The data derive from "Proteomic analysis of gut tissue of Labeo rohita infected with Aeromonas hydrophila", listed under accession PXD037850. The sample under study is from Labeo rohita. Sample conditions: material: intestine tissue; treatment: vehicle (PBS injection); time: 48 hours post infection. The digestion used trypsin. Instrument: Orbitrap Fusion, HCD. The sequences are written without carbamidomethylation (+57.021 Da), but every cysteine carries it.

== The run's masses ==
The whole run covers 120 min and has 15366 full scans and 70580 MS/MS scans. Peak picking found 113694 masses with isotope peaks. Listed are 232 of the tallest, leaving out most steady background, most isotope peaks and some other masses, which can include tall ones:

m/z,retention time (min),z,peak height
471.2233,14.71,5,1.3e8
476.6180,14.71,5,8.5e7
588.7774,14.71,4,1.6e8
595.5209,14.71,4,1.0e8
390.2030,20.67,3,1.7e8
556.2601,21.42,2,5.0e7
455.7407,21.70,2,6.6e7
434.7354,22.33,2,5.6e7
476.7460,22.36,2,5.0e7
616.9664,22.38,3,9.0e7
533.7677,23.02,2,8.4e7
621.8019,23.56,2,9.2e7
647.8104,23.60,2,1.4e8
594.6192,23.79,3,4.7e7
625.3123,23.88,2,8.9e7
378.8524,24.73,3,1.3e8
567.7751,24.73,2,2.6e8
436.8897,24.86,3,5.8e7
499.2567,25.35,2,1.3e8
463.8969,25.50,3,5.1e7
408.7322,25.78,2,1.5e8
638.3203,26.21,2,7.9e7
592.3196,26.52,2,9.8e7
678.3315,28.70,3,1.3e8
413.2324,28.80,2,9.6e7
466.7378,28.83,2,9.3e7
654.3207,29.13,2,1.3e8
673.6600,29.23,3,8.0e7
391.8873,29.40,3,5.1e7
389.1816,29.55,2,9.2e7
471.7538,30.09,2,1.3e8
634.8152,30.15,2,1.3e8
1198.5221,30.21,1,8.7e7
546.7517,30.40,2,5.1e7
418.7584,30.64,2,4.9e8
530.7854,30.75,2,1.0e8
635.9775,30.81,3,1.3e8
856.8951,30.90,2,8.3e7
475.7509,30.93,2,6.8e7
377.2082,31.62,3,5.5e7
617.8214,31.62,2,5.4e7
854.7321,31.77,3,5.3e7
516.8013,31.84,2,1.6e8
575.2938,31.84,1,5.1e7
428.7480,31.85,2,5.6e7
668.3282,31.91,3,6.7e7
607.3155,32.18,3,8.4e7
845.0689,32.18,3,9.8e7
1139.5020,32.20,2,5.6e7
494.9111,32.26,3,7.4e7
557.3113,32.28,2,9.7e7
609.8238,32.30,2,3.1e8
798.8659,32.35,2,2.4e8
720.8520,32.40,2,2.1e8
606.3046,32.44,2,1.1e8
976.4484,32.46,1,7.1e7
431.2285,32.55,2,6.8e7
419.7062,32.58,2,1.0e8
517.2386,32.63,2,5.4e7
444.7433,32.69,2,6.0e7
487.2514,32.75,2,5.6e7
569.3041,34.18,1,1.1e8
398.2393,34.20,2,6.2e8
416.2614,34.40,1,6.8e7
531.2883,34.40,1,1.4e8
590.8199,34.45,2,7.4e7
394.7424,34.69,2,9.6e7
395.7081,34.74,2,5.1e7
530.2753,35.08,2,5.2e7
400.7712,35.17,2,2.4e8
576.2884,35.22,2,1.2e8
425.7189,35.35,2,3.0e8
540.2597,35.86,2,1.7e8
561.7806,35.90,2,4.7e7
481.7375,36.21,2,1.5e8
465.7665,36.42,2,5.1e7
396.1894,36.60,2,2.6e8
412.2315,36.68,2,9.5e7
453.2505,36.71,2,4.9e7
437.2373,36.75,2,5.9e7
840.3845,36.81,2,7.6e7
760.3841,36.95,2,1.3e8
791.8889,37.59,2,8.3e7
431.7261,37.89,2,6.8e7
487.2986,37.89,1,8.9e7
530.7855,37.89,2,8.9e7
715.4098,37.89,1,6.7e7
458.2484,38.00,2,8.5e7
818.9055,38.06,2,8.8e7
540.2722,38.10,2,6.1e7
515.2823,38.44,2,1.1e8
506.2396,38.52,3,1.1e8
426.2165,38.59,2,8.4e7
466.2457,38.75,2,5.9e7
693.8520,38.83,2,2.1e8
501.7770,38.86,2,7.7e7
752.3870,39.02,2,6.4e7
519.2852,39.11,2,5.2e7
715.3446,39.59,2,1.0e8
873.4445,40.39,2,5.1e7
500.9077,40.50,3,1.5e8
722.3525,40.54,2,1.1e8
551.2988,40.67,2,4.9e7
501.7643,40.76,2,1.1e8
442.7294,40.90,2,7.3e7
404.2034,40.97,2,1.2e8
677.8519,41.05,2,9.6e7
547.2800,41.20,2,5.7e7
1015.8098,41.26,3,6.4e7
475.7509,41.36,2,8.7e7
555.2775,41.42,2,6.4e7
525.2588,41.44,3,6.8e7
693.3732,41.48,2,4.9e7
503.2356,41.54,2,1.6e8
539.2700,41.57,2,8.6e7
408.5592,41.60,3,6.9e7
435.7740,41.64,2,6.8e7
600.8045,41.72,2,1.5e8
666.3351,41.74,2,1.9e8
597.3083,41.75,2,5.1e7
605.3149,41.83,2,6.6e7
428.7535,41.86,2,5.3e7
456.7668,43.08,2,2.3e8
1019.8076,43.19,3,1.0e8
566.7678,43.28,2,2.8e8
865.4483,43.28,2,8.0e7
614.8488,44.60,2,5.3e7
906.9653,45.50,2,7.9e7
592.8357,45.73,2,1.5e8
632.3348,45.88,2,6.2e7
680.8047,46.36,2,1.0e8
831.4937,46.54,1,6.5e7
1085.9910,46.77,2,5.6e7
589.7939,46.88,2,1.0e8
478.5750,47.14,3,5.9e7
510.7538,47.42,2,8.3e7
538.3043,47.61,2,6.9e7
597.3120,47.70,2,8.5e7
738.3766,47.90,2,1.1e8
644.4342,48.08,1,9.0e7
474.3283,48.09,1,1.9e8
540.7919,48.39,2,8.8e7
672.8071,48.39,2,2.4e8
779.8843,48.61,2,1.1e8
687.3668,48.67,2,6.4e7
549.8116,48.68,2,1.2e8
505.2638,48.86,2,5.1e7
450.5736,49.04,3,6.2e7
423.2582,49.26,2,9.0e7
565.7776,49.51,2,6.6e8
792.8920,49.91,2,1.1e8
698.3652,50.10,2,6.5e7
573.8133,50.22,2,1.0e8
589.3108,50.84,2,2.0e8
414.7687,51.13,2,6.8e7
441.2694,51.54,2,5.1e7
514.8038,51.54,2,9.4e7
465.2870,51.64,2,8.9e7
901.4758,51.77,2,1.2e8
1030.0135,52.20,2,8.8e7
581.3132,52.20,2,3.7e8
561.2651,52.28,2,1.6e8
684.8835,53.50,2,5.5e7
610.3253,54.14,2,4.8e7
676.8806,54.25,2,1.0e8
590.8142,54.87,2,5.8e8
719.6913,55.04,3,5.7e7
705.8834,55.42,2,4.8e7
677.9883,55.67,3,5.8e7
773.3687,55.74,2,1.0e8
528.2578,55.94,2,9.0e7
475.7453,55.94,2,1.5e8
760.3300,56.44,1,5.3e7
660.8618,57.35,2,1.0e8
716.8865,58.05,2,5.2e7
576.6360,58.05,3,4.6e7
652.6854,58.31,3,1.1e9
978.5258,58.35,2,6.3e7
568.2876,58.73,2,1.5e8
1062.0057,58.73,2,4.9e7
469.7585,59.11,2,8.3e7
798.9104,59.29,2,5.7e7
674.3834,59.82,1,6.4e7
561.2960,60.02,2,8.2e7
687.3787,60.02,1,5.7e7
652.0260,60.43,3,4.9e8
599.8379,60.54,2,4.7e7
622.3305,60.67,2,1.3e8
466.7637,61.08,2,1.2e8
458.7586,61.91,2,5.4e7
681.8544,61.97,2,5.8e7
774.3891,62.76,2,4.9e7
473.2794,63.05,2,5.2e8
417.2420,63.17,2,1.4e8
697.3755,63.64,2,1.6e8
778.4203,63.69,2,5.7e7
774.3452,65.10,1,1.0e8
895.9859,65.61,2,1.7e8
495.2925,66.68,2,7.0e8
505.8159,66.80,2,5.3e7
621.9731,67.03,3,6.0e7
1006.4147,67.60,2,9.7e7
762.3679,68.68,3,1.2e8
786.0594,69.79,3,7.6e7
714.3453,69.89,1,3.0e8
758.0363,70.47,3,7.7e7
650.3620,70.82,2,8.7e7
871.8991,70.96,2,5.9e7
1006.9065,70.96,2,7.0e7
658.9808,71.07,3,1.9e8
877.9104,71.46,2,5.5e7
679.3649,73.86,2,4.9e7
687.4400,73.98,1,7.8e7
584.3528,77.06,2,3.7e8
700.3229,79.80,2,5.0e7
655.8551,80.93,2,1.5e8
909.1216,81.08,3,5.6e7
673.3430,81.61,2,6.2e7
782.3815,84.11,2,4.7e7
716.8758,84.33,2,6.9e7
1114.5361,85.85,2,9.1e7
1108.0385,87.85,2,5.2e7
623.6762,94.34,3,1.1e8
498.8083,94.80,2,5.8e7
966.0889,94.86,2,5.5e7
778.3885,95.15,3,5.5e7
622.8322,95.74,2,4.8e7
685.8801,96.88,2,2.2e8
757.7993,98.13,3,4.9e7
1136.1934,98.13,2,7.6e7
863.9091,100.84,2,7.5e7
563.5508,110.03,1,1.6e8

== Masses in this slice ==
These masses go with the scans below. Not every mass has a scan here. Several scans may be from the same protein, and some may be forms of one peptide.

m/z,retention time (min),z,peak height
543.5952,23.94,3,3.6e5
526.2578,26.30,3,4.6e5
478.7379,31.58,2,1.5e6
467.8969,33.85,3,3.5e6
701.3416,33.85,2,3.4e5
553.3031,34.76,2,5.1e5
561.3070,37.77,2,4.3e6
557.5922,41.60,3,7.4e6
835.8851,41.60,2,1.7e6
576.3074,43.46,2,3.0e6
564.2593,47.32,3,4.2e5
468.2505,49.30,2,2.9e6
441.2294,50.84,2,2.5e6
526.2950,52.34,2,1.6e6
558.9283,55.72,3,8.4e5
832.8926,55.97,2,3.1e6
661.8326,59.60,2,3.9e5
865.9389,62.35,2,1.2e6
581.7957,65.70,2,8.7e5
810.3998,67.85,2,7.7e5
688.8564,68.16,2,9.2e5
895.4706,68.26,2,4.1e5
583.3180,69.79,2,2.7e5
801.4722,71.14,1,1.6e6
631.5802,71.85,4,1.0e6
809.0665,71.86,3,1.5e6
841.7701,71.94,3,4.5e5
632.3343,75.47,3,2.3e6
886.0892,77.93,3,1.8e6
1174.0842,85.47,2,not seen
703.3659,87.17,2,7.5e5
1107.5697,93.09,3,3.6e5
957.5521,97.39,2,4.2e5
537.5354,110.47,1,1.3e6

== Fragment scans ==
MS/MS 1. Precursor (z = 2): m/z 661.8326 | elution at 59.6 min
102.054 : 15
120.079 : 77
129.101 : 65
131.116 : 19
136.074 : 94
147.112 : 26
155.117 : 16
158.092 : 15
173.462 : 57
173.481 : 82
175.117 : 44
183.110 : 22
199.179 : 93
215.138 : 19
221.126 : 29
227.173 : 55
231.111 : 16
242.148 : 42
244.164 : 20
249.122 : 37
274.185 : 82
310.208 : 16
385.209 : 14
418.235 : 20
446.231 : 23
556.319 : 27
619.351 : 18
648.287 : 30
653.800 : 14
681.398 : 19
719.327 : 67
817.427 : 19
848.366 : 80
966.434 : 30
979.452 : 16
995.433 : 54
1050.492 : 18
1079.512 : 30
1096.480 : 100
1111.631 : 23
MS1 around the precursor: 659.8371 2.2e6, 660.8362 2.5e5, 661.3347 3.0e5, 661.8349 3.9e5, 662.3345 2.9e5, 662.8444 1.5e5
Call: ILTFEASDGDVR (secure, 99%)
From: Tenascin-like isoform X1 (ROHU_016884, A0A498NI70)
Peak annotations: 102.054 E immonium, 120.079 F immonium, 158.092 y1-17, 175.117 y1, 199.179 a2, 215.138 int. LT, 221.126 int. TF-28, 227.173 b2, 231.111 int. TF-18, 249.122 int. TF, 274.185 y2, 310.208 b3-18, 446.231 y4, 648.287 y6, 719.327 y7, 848.366 y8, 995.433 y9, 1096.480 y10

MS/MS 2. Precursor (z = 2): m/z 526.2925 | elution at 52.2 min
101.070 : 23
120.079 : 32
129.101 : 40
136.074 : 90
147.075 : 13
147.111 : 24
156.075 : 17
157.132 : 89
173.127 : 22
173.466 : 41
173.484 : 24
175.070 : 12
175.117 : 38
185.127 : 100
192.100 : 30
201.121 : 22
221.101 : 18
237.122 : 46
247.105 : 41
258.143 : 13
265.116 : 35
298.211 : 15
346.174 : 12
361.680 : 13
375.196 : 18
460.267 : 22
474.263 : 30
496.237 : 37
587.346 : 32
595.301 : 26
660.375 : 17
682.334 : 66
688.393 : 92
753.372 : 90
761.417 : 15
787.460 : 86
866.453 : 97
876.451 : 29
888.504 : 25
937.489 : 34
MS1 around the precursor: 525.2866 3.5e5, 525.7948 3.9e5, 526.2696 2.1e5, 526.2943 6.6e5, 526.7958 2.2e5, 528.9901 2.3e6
Call: YTVTLVAER (secure, 99%)
From: Tenascin-like isoform X1 (ROHU_016884, A0A498NI70)
Peak annotations: 136.074 Y immonium, 175.117 y1, 237.122 a2, 247.105 b2-18, 265.116 b2, 346.174 b3-18, 375.196 y3, 474.263 y4, 587.346 y5, 688.393 y6, 787.460 y7, 888.504 y8
Probably mixed in: LALASVGYEK/2 at m/z 525.79, with 147.111 y1, 185.127 b2, 298.211 b3, 496.237 y4, 595.301 y5, 682.334 y6, 753.372 y7, 866.453 y8, 937.489 y9

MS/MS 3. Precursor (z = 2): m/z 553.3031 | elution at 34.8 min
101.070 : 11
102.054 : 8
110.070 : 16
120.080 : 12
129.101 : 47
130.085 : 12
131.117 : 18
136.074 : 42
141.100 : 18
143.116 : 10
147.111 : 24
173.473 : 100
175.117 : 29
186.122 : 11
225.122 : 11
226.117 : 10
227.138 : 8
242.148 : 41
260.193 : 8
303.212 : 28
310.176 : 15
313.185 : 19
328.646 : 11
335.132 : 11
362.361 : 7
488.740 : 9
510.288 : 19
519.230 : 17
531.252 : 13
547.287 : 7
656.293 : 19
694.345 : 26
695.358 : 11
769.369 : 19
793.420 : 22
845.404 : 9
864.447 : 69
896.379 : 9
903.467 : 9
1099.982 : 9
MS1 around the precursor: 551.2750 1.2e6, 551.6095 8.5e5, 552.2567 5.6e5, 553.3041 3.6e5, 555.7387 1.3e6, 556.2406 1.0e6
Call: LQAVFEDKR (secure, 99%)
From: Tenascin-like isoform X1 (ROHU_016884, A0A498NI70)
Peak annotations: 101.070 Q immonium, 102.054 E immonium, 120.080 F immonium, 175.117 y1, 225.122 b2-17, 242.148 b2, 303.212 y2, 313.185 b3, 694.345 y5, 793.420 y6, 864.447 y7

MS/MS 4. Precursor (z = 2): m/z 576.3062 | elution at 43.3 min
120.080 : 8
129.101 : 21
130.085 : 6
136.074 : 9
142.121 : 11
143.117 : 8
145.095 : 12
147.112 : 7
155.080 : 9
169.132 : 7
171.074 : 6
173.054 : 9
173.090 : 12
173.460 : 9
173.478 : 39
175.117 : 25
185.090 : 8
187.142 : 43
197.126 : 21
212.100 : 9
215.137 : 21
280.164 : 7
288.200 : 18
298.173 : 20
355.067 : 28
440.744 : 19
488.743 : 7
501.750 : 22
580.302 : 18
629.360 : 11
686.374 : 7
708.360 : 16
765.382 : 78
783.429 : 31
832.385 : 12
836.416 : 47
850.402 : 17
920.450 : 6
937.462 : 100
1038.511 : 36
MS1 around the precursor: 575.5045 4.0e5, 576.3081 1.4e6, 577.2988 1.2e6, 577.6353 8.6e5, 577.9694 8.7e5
Call: ITTAGQYELR (secure, 99%)
From: Tenascin-like isoform X1 (ROHU_016884, A0A498NI70)
Peak annotations: 136.074 Y immonium, 145.095 int. TA-28, 155.080 int. TA-18, 173.090 int. TA, 175.117 y1, 187.142 a2, 197.126 b2-18, 215.137 b2, 288.200 y2, 298.173 b3-18, 580.302 y4, 708.360 y5, 765.382 y6, 836.416 y7, 937.462 y8, 1038.511 y9

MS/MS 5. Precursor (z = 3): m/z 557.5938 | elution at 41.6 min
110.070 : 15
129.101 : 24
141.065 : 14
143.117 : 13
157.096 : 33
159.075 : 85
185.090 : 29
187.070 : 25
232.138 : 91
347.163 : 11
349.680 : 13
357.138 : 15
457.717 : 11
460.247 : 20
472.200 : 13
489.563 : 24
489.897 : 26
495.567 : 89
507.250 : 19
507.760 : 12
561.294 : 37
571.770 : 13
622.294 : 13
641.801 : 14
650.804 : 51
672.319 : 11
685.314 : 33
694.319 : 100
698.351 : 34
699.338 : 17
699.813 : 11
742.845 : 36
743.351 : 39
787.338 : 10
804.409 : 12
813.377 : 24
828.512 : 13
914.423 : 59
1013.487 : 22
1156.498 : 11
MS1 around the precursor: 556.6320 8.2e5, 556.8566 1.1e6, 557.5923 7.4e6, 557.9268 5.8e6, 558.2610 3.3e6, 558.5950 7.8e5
Call: DAPSGTEVTDHTLDGR (secure, 99%)
From: Tenascin-like isoform X1 (ROHU_016884, A0A498NI70)
Peak annotations: 110.070 H immonium, 157.096 int. PS-28, 159.075 a2, 185.090 int. PS, 187.070 b2, 232.138 y2, 347.163 y3, 349.680 y6^2, 457.717 y8^2, 460.247 y4, 472.200 int. PSGTE, 495.567 y14^3, 507.250 y9^2, 561.294 y5, 571.770 y10^2, 622.294 y11^2, 641.801 y12-18^2, 650.804 y12^2, 685.314 y13-18^2, 694.319 y13^2, 698.351 y6, 742.845 y14^2, 743.351 y14^2 M+1, 813.377 y7, 914.423 y8, 1013.487 y9

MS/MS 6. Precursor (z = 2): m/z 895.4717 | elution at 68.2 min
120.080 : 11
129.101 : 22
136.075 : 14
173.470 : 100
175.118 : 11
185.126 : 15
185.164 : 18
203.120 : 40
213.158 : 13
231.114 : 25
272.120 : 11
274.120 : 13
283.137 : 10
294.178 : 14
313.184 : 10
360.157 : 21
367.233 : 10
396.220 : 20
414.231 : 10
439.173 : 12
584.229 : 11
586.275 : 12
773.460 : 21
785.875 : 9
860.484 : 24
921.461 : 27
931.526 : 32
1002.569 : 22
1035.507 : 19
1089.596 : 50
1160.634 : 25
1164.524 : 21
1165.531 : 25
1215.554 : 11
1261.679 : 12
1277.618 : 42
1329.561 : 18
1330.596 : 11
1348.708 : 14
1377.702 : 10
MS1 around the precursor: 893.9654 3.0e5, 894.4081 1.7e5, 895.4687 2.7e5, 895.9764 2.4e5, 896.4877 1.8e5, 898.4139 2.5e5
Call: LAQTVIENPNSLSEFK (probable, 90%)
From: Uncharacterized protein (ROHU_016248, A0A498NKK7)
Peak annotations: 120.080 F immonium, 129.101 y1-18, 185.126 b2, 294.178 y2, 313.184 b3, 396.220 b4-18, 414.231 b4, 921.461 y8, 1035.507 y9, 1277.618 y11
Probably mixed in: LVETSTASAASGPVVFVR/2 at m/z 895.98, with 175.118 y1, 213.158 b2, 773.460 y7, 860.484 y8, 931.526 y9, 1002.569 y10, 1089.596 y11, 1160.634 y12, 1261.679 y13, 1348.708 y14

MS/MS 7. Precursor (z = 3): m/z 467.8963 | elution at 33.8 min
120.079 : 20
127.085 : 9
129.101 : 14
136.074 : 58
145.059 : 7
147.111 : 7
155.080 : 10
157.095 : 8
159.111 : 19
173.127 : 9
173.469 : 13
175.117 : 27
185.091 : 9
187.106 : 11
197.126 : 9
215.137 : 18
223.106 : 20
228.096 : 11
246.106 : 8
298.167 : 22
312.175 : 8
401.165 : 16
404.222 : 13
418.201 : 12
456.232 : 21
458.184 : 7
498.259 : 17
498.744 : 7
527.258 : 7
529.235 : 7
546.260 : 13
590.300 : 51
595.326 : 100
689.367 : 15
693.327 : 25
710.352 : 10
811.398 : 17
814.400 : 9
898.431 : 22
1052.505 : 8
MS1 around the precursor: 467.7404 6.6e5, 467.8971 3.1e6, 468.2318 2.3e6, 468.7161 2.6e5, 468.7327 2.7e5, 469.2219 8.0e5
Call: VSYGPSTDPSVHR (secure, 99%)
From: Tenascin-like isoform X1 (ROHU_016884, A0A498NI70)
Peak annotations: 127.085 int. GP-28, 136.074 Y immonium, 155.080 int. GP, 157.095 int. PS-28, 159.111 a2, 175.117 y1, 185.091 int. PS, 187.106 b2, 298.167 y5^2, 312.175 y2, 401.165 int. PSTD, 595.326 y5, 693.327 y6-17, 710.352 y6, 811.398 y7, 898.431 y8, 1052.505 y10
Probably mixed in: SGTVWTQR/2 at m/z 467.74, with 145.059 b2, 246.106 b3, 404.222 y3, 590.300 y4, 689.367 y5

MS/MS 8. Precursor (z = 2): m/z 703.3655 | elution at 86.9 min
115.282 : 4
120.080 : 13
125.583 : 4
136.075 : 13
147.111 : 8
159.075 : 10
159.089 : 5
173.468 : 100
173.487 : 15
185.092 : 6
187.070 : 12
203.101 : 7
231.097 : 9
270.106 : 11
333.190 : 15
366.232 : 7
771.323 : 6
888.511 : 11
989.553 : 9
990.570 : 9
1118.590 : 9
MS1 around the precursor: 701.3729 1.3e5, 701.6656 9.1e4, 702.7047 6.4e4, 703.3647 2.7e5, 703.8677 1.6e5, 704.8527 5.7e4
Call: DATETTLELVWK (secure, 99%)
From: Tenascin-like isoform X1 (ROHU_016884, A0A498NI70)
Peak annotations: 147.111 y1, 159.075 a2, 159.089 W immonium, 187.070 b2, 270.106 b3-18, 333.190 y2, 888.511 y7, 989.553 y8, 1118.590 y9

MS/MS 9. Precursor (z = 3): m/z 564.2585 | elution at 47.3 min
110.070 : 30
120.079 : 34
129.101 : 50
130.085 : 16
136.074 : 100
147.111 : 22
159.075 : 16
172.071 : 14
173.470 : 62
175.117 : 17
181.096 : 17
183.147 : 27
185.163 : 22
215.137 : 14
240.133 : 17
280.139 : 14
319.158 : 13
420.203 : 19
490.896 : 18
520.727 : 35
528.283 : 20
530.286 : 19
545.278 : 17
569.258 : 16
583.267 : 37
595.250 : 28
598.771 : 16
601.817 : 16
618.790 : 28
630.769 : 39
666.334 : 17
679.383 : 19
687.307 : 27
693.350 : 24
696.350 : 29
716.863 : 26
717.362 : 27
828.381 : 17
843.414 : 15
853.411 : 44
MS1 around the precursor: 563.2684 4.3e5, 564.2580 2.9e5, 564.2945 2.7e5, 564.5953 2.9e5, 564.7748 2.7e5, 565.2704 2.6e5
Call: YGPIAGGAHGEDM(ox)FPR (probable, 90%)
From: Tenascin-like isoform X1 (ROHU_016884, A0A498NI70)
Peak annotations: 110.070 H immonium, 120.079 F immonium, 136.074 Y immonium, 175.117 y1, 490.896 y14^3, 595.250 y11^2, 630.769 y12^2, 687.307 y13^2

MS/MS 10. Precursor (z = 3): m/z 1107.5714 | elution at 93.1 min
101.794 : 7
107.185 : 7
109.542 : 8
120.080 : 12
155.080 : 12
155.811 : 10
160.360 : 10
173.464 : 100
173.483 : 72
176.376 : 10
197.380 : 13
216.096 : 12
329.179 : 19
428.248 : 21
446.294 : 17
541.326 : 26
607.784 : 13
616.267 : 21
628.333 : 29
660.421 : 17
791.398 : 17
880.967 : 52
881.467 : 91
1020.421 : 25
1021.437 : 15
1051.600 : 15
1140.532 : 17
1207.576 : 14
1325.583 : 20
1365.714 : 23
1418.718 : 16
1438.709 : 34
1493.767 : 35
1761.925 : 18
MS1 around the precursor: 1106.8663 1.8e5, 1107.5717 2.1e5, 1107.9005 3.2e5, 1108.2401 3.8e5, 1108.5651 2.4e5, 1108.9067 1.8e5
Call: IVTNLPSSQTDFEQPGLGAGQEYEVTLSVIK (probable, 90%)
From: Tenascin-like isoform X1 (ROHU_016884, A0A498NI70)
Peak annotations: 120.080 F immonium, 329.179 int. TNL, 428.248 b4, 446.294 y4, 541.326 b5, 660.421 y6, 880.967 y17^2, 881.467 y17^2 M+1, 1051.600 y9, 1365.714 y12, 1418.718 y13-18, 1438.709 y27-17^2, 1493.767 y14

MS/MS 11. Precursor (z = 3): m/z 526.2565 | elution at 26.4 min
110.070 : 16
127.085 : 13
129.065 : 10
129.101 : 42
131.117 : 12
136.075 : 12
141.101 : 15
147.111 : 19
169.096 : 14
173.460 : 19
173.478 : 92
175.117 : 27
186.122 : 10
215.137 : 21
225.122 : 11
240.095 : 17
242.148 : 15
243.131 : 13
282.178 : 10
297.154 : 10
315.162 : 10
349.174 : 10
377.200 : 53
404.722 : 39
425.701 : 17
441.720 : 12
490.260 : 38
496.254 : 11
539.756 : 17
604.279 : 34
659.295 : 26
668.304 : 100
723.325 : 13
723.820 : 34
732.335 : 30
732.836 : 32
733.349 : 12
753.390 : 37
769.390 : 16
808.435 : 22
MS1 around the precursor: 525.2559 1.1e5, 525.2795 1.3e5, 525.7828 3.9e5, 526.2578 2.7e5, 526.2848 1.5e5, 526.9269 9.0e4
Call: IQQELDRESESSR (probable, 95%)
From: Uncharacterized protein (ROHU_016248, A0A498NKK7)
Peak annotations: 175.117 y1, 225.122 b2-17, 242.148 b2, 425.701 y7^2, 539.756 y9^2, 604.279 y10^2, 659.295 y11-18^2, 668.304 y11^2, 723.325 y12-18^2, 723.820 y12-17^2, 732.335 y12^2, 732.836 y12^2 M+1

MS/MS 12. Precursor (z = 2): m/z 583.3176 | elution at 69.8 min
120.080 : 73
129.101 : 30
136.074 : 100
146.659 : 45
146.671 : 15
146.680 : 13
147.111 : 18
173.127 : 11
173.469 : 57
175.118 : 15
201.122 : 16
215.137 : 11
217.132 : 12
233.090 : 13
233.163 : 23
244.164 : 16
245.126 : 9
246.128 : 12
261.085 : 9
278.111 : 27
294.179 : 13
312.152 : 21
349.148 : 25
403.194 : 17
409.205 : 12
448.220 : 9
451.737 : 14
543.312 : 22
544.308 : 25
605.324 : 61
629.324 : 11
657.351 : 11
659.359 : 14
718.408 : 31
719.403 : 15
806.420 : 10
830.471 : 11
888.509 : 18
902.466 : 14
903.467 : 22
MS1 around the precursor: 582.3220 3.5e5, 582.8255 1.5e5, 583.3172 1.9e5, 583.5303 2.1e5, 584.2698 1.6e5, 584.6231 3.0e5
Call: YNAVIPVDFK (secure, 99%)
From: Uncharacterized protein (ROHU_016248, A0A498NKK7)
Peak annotations: 120.080 F immonium, 129.101 y1-18, 136.074 Y immonium, 147.111 y1, 261.085 b2-17, 278.111 b2, 294.179 y2, 312.152 int. PVD, 349.148 b3, 409.205 y3, 448.220 b4, 605.324 y5, 718.408 y6, 888.509 y8

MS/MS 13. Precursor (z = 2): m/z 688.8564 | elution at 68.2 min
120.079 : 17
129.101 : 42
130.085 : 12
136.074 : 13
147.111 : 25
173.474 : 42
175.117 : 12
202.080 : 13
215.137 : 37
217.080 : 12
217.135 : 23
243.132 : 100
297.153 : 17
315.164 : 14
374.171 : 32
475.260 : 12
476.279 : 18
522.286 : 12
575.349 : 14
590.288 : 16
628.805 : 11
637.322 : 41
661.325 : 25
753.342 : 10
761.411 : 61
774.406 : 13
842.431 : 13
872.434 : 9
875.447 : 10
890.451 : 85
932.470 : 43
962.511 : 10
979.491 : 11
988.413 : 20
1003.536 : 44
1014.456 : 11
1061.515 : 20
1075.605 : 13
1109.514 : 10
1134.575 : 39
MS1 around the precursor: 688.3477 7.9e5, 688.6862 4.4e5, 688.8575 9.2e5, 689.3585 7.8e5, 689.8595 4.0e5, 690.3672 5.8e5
Call: LEMLEGEVSTLR (secure, 99%)
From: Tenascin-like isoform X1 (ROHU_016884, A0A498NI70)
Peak annotations: 175.117 y1, 215.137 a2, 243.132 b2, 374.171 b3, 476.279 y4, 575.349 y5, 761.411 y7, 872.434 y8-18, 890.451 y8, 1003.536 y9, 1134.575 y10

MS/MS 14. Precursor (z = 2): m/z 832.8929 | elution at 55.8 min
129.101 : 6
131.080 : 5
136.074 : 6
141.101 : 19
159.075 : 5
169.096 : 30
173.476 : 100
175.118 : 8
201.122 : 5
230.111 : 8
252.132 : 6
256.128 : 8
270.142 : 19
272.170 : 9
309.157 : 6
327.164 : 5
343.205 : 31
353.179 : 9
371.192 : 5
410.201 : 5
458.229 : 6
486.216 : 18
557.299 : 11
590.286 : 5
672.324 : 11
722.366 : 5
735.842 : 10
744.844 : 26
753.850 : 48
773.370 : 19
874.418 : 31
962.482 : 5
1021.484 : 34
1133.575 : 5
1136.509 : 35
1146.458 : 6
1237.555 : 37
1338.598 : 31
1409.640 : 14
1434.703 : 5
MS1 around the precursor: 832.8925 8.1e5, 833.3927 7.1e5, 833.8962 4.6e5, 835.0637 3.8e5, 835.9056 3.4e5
Call: SAPATTDFTTDVDAPR (secure, 99%)
From: Tenascin-like isoform X1 (ROHU_016884, A0A498NI70)
Peak annotations: 131.080 a2, 141.101 int. AP-28, 159.075 b2, 169.096 int. AP, 175.118 y1, 252.132 int. PAT-18, 256.128 b3, 270.142 int. PAT, 272.170 y2, 327.164 b4, 343.205 y3, 371.192 int. PATT, 410.201 b5-18, 458.229 y4, 486.216 int. PATTD, 557.299 y5, 672.324 y6, 744.844 y14-18^2, 753.850 y14^2, 773.370 y7, 874.418 y8, 1021.484 y9, 1136.509 y10, 1237.555 y11, 1338.598 y12, 1409.640 y13

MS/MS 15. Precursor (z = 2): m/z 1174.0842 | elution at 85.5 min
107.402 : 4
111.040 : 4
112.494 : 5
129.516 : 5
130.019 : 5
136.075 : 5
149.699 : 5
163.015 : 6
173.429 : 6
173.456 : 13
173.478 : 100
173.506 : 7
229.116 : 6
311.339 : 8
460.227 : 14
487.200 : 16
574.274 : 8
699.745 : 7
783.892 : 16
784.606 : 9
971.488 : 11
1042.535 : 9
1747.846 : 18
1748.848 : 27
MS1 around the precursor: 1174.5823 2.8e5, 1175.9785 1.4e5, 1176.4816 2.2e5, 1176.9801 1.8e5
Call: EEVELPAATTTYALNGLNPGMR (uncertain, 60%) or anything else (uncertain, 40%)
From: Tenascin-like isoform X1 (ROHU_016884, A0A498NI70), if the peptide is right
Peak annotations: 136.075 Y immonium, 460.227 y4, 487.200 b4, 574.274 y5, 971.488 y9, 1042.535 y10, 1747.846 y17, 1748.848 y17 M+1

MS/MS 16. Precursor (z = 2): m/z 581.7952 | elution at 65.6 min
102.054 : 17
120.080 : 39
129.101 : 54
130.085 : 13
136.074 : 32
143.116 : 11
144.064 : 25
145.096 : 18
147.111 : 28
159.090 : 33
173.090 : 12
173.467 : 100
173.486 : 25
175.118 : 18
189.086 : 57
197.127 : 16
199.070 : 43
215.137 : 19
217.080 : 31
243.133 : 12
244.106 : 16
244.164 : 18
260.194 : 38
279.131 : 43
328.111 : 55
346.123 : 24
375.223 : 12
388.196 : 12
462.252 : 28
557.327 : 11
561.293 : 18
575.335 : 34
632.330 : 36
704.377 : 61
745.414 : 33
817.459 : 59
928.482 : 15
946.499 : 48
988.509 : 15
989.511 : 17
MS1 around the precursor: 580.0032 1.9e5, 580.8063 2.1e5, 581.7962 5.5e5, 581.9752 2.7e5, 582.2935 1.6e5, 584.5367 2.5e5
Call: DTELELSDLK (secure, 99%)
From: Protein phosphatase 1 regulatory subunit 12A (H4Q32_021597, A0ABQ8MR85)
Peak annotations: 102.054 E immonium, 129.101 y1-18, 130.085 y1-17, 147.111 y1, 189.086 a2, 199.070 b2-18, 215.137 int. EL-28, 217.080 b2, 243.133 int. EL, 260.194 y2, 328.111 b3-18, 346.123 b3, 375.223 y3, 462.252 y4, 557.327 y5-18, 575.335 y5, 704.377 y6, 817.459 y7, 928.482 y8-18, 946.499 y8
Probably mixed in: TAGWLAGELSR/2 at m/z 580.81, with 173.090 b2, 175.118 y1, 561.293 y5, 632.330 y6, 745.414 y7, 988.509 y9

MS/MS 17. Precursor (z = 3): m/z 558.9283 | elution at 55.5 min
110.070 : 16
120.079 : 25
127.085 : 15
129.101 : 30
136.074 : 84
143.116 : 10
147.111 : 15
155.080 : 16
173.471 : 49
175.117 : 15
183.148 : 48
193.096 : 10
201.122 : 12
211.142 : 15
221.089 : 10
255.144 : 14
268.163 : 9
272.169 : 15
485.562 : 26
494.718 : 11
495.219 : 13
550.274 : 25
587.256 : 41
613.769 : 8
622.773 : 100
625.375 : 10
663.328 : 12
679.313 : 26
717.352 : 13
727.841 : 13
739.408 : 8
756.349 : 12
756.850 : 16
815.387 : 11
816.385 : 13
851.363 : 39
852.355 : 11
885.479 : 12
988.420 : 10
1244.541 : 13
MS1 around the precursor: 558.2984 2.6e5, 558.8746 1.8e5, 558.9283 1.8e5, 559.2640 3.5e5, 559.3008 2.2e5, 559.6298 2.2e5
Against scan 9, the neutral mass is about 15.99 Da lighter. Shared peaks include that scan's y1. Moved by the same mass, divided by the ion's charge: scan 9's y11^2 to 587.256, y12^2 to 622.773, y13^2 to 679.313, y14^3 to 485.562.
Call: YGPIAGGAHGEDMFPR (secure, 99%)
From: Tenascin-like isoform X1 (ROHU_016884, A0A498NI70)
Peak annotations: 110.070 H immonium, 120.079 F immonium, 127.085 int. GP-28, 136.074 Y immonium, 155.080 int. GP, 175.117 y1, 183.148 int. PI-28, 193.096 a2, 211.142 int. PI, 221.089 b2, 255.144 y2-17, 268.163 int. GPI, 272.169 y2, 485.562 y14^3, 494.718 y8^2, 495.219 y8^2 M+1, 550.274 y4, 587.256 y11^2, 613.769 y12-18^2, 622.773 y12^2, 679.313 y13^2, 727.841 y14^2, 756.349 y15^2, 756.850 y15^2 M+1, 851.363 y7, 988.420 y8, 1244.541 y12

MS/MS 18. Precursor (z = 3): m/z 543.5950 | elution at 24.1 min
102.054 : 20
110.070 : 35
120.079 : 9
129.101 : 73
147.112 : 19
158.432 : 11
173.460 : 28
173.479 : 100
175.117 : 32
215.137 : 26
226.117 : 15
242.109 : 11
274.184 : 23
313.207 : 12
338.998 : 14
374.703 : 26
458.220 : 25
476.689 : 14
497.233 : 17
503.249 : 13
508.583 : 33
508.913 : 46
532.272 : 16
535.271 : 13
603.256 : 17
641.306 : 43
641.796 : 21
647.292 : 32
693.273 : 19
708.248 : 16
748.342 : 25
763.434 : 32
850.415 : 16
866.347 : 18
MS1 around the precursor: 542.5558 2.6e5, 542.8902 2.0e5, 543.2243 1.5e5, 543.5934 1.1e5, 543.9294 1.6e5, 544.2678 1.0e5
Call: no reliable match

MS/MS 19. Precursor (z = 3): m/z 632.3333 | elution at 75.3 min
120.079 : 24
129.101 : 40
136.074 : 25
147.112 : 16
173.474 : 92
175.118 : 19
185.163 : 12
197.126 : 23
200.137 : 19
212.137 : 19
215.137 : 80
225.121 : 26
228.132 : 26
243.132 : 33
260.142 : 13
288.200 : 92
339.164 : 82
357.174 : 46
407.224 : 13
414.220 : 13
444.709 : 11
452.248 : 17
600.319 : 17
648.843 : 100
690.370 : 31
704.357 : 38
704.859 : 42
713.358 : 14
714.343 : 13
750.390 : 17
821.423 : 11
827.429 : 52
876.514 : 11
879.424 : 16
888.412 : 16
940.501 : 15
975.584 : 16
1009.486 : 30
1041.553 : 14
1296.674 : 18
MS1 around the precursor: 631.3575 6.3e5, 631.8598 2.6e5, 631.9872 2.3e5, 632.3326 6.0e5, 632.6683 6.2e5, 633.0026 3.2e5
Call: ELNLEPSATLHSLSDLR (secure, 99%)
From: Tenascin-like isoform X1 (ROHU_016884, A0A498NI70)
Peak annotations: 175.118 y1, 200.137 int. LN-28, 215.137 a2, 225.121 b2-18, 228.132 int. LN, 243.132 b2, 288.200 y2, 339.164 b3-18, 357.174 b3, 414.220 y7^2, 452.248 b4-18, 600.319 y11^2, 648.843 y12^2, 690.370 y6, 704.357 y13-18^2, 704.859 y13-17^2, 713.358 y13^2, 827.429 y7, 940.501 y8, 1041.553 y9, 1296.674 y12

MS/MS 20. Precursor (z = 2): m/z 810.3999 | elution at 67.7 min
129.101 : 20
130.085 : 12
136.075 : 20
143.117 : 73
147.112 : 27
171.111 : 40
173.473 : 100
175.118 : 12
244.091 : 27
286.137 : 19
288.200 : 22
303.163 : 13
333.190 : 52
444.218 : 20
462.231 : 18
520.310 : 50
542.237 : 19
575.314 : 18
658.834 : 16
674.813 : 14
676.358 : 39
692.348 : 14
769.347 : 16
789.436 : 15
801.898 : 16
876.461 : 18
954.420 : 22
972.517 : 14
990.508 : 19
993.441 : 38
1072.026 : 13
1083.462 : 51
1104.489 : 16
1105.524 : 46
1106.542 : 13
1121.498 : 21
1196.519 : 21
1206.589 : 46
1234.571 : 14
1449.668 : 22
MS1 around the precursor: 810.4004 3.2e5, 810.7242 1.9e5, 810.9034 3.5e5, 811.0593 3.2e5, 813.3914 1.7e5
Call: AVDQTDNSITLEWK (secure, 99%)
From: Tenascin-like isoform X1 (ROHU_016884, A0A498NI70)
Peak annotations: 129.101 y1-18, 130.085 y1-17, 143.117 a2, 147.112 y1, 171.111 b2, 244.091 int. DQ, 286.137 b3, 333.190 y2, 444.218 y3-18, 462.231 y3, 575.314 y4, 676.358 y5, 789.436 y6, 972.517 y8-18, 990.508 y8, 1206.589 y10, 1449.668 y12

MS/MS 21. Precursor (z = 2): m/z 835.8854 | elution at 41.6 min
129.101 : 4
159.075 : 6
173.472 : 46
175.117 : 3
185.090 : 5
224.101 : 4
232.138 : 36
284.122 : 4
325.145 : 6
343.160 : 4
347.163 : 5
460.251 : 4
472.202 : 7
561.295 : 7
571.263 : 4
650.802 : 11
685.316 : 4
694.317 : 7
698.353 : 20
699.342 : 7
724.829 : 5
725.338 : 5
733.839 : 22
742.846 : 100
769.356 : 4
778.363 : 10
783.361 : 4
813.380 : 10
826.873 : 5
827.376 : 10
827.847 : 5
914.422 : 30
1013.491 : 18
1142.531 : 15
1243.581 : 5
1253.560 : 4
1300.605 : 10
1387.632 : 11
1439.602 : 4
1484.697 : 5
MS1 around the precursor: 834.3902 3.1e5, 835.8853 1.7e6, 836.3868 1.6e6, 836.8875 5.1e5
The same neutral mass as scan 5, in a different charge state and at about the same time. Shared peaks include scan 5's y5, y6, y7, y8, y9, y12^2, y13^2 and y14^2.
Call: DAPSGTEVTDHTLDGR (secure, 99%)
From: Tenascin-like isoform X1 (ROHU_016884, A0A498NI70)
Peak annotations: 159.075 a2, 175.117 y1, 185.090 int. PS, 232.138 y2, 284.122 b3, 343.160 int. PSGT, 347.163 y3, 460.251 y4, 472.202 int. PSGTE, 561.295 y5, 571.263 int. PSGTEV, 650.802 y12^2, 685.316 y13-18^2, 694.317 y13^2, 698.353 y6, 733.839 y14-18^2, 742.846 y14^2, 769.356 y15-18^2, 778.363 y15^2, 813.380 y7, 826.873 p-18^2, 827.376 p-18^2 M+1, 914.422 y8, 1013.491 y9, 1142.531 y10, 1243.581 y11, 1300.605 y12, 1387.632 y13, 1439.602 b14, 1484.697 y14

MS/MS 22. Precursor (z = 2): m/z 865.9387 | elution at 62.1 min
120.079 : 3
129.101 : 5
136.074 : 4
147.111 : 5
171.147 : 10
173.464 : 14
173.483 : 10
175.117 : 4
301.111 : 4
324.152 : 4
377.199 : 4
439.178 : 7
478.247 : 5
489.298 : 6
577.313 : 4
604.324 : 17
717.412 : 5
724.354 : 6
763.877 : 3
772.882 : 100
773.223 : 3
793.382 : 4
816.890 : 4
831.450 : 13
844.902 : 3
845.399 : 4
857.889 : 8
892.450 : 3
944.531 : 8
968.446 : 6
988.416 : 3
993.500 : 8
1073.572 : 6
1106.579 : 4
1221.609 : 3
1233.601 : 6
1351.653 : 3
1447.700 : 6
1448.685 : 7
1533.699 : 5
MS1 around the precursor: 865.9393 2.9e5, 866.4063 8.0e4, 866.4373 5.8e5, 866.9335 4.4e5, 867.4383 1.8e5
Call: VSPPEDLTVTDVTTEK (secure, 99%)
From: Tenascin-like isoform X1 (ROHU_016884, A0A498NI70)
Peak annotations: 129.101 y1-18, 147.111 y1, 324.152 int. PPE, 377.199 y3, 439.178 int. PPED, 478.247 y4, 577.313 y5, 724.354 y13^2, 763.877 y14-18^2, 772.882 y14^2, 793.382 y7, 892.450 y8, 993.500 y9, 1106.579 y10, 1221.609 y11, 1447.700 y13

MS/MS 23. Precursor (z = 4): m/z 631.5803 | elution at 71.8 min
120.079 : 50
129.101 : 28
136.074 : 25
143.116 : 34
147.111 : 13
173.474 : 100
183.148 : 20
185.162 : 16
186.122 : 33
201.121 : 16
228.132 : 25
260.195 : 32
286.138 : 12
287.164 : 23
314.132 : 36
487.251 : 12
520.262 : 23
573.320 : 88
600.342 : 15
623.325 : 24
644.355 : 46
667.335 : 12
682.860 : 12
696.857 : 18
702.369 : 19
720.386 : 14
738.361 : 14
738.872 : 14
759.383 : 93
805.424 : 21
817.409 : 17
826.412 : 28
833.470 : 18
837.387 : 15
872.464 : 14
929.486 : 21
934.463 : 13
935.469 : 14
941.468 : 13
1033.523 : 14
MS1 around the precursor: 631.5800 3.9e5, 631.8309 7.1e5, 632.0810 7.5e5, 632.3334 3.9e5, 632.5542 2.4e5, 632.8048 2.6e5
Call: KGDVSSKPIFEGFTTGLDAPTDLK (secure, 99%)
From: Tenascin-like isoform X1 (ROHU_016884, A0A498NI70)
Peak annotations: 120.079 F immonium, 129.101 y1-18, 147.111 y1, 186.122 b2, 260.195 y2, 286.138 int. GLD, 287.164 y5^2, 314.132 int. PTD, 487.251 b5, 573.320 y5, 623.325 b12^2, 644.355 y6, 696.857 b13^2, 702.369 b7, 738.872 b14-17^2, 759.383 y7, 817.409 b16-18^2, 826.412 b16^2, 872.464 y8, 929.486 y9

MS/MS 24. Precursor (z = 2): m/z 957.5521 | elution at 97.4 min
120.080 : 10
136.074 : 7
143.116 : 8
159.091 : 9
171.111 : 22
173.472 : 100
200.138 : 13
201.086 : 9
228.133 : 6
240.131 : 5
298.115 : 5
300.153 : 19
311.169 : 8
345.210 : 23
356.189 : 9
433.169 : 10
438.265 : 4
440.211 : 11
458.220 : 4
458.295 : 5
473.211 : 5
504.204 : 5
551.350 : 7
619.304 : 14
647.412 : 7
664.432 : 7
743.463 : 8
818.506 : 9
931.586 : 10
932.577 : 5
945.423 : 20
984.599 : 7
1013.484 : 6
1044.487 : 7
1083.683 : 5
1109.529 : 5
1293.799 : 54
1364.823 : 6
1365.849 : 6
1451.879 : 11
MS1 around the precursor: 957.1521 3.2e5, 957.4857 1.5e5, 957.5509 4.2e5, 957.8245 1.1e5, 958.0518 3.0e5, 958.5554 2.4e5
Call: VAEYSAPLVQILATIPTK (secure, 99%)
From: Uncharacterized protein (ROHU_016248, A0A498NKK7)
Peak annotations: 136.074 Y immonium, 143.116 a2, 171.111 b2, 300.153 b3, 345.210 y3, 438.265 int. PLVQ, 458.295 y4, 551.350 int. PLVQI, 647.412 y12^2, 664.432 int. PLVQIL, 743.463 y7, 984.599 y9, 1083.683 y10, 1293.799 y12, 1364.823 y13, 1451.879 y14
Probably mixed in: NIQVDESNILTWQGLIVPDNPPYDK/3 at m/z 956.82, with 228.133 b2, 356.189 b3, 619.304 y5, 945.423 y8, 1013.484 b9, 1044.487 y9

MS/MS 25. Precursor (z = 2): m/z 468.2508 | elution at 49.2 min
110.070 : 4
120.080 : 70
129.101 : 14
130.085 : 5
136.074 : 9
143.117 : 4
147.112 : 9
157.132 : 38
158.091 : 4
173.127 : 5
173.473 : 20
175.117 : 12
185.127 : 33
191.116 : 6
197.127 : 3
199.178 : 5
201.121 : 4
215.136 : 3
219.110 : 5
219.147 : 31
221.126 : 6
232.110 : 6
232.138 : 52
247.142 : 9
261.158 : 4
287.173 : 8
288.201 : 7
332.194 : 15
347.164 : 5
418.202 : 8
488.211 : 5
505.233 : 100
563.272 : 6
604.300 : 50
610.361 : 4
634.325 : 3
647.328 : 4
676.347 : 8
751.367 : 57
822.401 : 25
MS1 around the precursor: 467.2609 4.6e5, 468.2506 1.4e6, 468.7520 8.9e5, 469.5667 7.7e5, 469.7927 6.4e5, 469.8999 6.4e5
Call: LAFVSADGR (secure, 99%)
From: Tenascin-like isoform X1 (ROHU_016884, A0A498NI70)
Peak annotations: 120.080 F immonium, 157.132 a2, 158.091 y1-17, 175.117 y1, 185.127 b2, 191.116 int. AF-28, 219.110 int. AF, 219.147 int. FV-28, 232.138 y2, 247.142 int. FV, 332.194 b3, 347.164 y3, 418.202 y4, 488.211 y5-17, 505.233 y5, 604.300 y6, 751.367 y7, 822.401 y8

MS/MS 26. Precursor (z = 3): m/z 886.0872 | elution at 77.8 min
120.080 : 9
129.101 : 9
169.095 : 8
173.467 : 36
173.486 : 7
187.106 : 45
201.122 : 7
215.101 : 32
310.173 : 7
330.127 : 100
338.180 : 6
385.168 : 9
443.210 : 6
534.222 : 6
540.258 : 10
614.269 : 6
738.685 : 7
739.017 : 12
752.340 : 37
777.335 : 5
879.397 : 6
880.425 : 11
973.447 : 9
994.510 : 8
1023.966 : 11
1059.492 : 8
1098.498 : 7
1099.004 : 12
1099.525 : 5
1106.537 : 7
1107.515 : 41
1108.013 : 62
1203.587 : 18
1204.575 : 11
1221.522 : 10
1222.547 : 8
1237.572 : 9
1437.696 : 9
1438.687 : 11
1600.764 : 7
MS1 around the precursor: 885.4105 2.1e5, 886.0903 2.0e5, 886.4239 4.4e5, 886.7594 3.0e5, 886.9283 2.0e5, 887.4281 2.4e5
Call: DVDLPATDTQYSLEDLKPDTEYK (probable, 90%)
From: Tenascin-like isoform X1 (ROHU_016884, A0A498NI70)
Peak annotations: 129.101 y1-18, 169.095 int. PA, 187.106 a2, 201.122 int. SL, 215.101 b2, 310.173 y2, 330.127 b3, 385.168 int. PATD, 443.210 b4, 540.258 b5, 614.269 int. PATDTQ, 752.340 y6, 880.425 y7, 1099.004 y19-17^2, 1107.515 y19^2, 1108.013 y19^2 M+1, 1237.572 y10, 1437.696 y12, 1438.687 y12 M+1, 1600.764 y13

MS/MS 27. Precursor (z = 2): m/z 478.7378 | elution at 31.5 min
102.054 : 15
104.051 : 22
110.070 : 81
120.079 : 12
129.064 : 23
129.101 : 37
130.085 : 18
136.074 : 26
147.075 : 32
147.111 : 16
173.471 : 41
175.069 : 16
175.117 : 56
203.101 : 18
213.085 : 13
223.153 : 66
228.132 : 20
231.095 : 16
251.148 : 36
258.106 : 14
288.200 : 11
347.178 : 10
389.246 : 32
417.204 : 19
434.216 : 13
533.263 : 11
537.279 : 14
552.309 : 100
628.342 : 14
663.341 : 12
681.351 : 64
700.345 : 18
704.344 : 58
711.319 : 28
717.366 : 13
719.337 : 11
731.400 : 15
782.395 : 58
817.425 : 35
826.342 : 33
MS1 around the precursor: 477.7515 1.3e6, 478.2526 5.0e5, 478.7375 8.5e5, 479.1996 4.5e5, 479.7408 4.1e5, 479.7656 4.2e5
Call: SSTEYTIR (secure, 99%)
From: Tenascin-like isoform X1 (ROHU_016884, A0A498NI70)
Peak annotations: 102.054 E immonium, 136.074 Y immonium, 147.075 a2, 175.069 b2, 175.117 y1, 258.106 b3-18, 288.200 y2, 389.246 y3, 552.309 y4, 663.341 y5-18, 681.351 y5, 782.395 y6

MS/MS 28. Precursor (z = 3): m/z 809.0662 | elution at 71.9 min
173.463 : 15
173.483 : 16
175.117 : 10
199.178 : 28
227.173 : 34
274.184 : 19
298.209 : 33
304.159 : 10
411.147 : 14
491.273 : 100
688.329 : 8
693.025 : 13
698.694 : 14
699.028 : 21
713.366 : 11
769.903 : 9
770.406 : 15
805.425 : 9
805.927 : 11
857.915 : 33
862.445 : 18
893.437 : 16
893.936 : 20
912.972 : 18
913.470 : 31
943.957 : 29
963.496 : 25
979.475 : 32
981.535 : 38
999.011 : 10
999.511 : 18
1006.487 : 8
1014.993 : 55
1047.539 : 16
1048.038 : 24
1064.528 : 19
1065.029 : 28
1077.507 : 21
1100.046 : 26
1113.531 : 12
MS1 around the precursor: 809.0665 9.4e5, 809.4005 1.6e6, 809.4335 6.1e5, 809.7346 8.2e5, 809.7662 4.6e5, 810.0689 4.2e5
Call: ESDPATTNALTDLDPPRDLEVR (secure, 99%)
From: Tenascin-like isoform X1 (ROHU_016884, A0A498NI70)
Peak annotations: 175.117 y1, 274.184 y2, 411.147 b4-18, 491.273 y8^2, 698.694 y19^3, 699.028 y19^3 M+1, 713.366 y12^2, 769.903 y13^2, 770.406 y6-17, 805.425 y14^2, 805.927 y14^2 M+1, 862.445 y15^2, 912.972 y16^2, 913.470 y16^2 M+1, 963.496 y17^2, 981.535 y8, 999.011 y18^2, 999.511 y18^2 M+1, 1047.539 y19^2, 1048.038 y19^2 M+1

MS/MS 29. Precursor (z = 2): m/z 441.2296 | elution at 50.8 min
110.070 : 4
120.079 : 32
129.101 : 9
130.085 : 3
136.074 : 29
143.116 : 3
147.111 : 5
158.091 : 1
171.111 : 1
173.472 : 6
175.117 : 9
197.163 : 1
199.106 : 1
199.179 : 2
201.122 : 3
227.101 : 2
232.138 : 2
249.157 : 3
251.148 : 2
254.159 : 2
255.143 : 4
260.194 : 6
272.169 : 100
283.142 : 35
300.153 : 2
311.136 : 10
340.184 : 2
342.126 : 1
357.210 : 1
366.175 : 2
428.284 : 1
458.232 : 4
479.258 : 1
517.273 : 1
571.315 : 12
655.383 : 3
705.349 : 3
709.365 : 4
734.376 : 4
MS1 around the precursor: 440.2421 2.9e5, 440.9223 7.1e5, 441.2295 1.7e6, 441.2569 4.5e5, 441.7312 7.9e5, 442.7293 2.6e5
Call: FYIADPR (secure, 99%)
From: Tenascin-like isoform X1 (ROHU_016884, A0A498NI70)
Peak annotations: 120.079 F immonium, 136.074 Y immonium, 158.091 y1-17, 175.117 y1, 254.159 y2-18, 255.143 y2-17, 272.169 y2, 283.142 a2, 300.153 int. IAD, 311.136 b2, 458.232 y4, 571.315 y5, 734.376 y6

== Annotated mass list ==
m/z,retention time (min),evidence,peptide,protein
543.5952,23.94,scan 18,not assigned,-
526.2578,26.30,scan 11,IQQELDRESESSR,Uncharacterized protein (A0A498NKK7)
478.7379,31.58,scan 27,SSTEYTIR,Tenascin-like isoform X1 (A0A498NI70)
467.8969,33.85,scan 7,VSYGPSTDPSVHR,Tenascin-like isoform X1 (A0A498NI70)
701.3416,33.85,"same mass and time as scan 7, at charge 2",VSYGPSTDPSVHR,Tenascin-like isoform X1 (A0A498NI70)
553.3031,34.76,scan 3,LQAVFEDKR,Tenascin-like isoform X1 (A0A498NI70)
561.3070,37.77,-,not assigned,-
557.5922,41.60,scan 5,DAPSGTEVTDHTLDGR,Tenascin-like isoform X1 (A0A498NI70)
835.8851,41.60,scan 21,DAPSGTEVTDHTLDGR,Tenascin-like isoform X1 (A0A498NI70)
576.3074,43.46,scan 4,ITTAGQYELR,Tenascin-like isoform X1 (A0A498NI70)
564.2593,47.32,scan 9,YGPIAGGAHGEDM(ox)FPR,Tenascin-like isoform X1 (A0A498NI70)
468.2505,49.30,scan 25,LAFVSADGR,Tenascin-like isoform X1 (A0A498NI70)
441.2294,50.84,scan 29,FYIADPR,Tenascin-like isoform X1 (A0A498NI70)
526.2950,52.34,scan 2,YTVTLVAER,Tenascin-like isoform X1 (A0A498NI70)
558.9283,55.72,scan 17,YGPIAGGAHGEDMFPR,Tenascin-like isoform X1 (A0A498NI70)
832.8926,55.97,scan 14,SAPATTDFTTDVDAPR,Tenascin-like isoform X1 (A0A498NI70)
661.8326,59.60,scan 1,ILTFEASDGDVR,Tenascin-like isoform X1 (A0A498NI70)
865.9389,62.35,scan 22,VSPPEDLTVTDVTTEK,Tenascin-like isoform X1 (A0A498NI70)
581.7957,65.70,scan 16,DTELELSDLK,Protein phosphatase 1 regulatory subunit 12A (A0ABQ8MR85)
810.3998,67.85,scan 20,AVDQTDNSITLEWK,Tenascin-like isoform X1 (A0A498NI70)
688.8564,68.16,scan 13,LEMLEGEVSTLR,Tenascin-like isoform X1 (A0A498NI70)
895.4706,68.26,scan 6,LAQTVIENPNSLSEFK,Uncharacterized protein (A0A498NKK7)
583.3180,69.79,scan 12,YNAVIPVDFK,Uncharacterized protein (A0A498NKK7)
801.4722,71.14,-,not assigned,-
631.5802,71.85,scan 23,KGDVSSKPIFEGFTTGLDAPTDLK,Tenascin-like isoform X1 (A0A498NI70)
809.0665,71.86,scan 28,ESDPATTNALTDLDPPRDLEVR,Tenascin-like isoform X1 (A0A498NI70)
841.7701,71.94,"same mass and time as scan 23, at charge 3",KGDVSSKPIFEGFTTGLDAPTDLK,Tenascin-like isoform X1 (A0A498NI70)
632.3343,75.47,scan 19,ELNLEPSATLHSLSDLR,Tenascin-like isoform X1 (A0A498NI70)
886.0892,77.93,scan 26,DVDLPATDTQYSLEDLKPDTEYK,Tenascin-like isoform X1 (A0A498NI70)
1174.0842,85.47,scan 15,EEVELPAATTTYALNGLNPGMR (uncertain),"Tenascin-like isoform X1 (A0A498NI70), if the peptide is right"
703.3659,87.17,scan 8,DATETTLELVWK,Tenascin-like isoform X1 (A0A498NI70)
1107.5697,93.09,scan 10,IVTNLPSSQTDFEQPGLGAGQEYEVTLSVIK,Tenascin-like isoform X1 (A0A498NI70)
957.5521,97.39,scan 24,VAEYSAPLVQILATIPTK,Uncharacterized protein (A0A498NKK7)
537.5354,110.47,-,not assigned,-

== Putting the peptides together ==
- Scans 1, 2, 3, 4, 5, 7, 8, 9, 10, 13, 14, 17, 19, 20, 21, 22, 23, 25, 26, 27, 28 and 29: 20 peptides of Tenascin-like isoform X1 (ROHU_016884, A0A498NI70). These scans cover residues 85-100, 132-143, 597-612, 730-760, 808-843, 850-887, 900-915, 946-979, 990-998, 1022-1030, 1970-1985, 2012-2057, 2158-2167 and 2184-2190 of its 2261 residues. Scan 15 may belong here too.
- Scans 6, 11, 12 and 24: 4 peptides of Uncharacterized protein (ROHU_016248, A0A498NKK7). These scans cover residues 167-179, 640-649, 1500-1517 and 1875-1890 of its 2043 residues.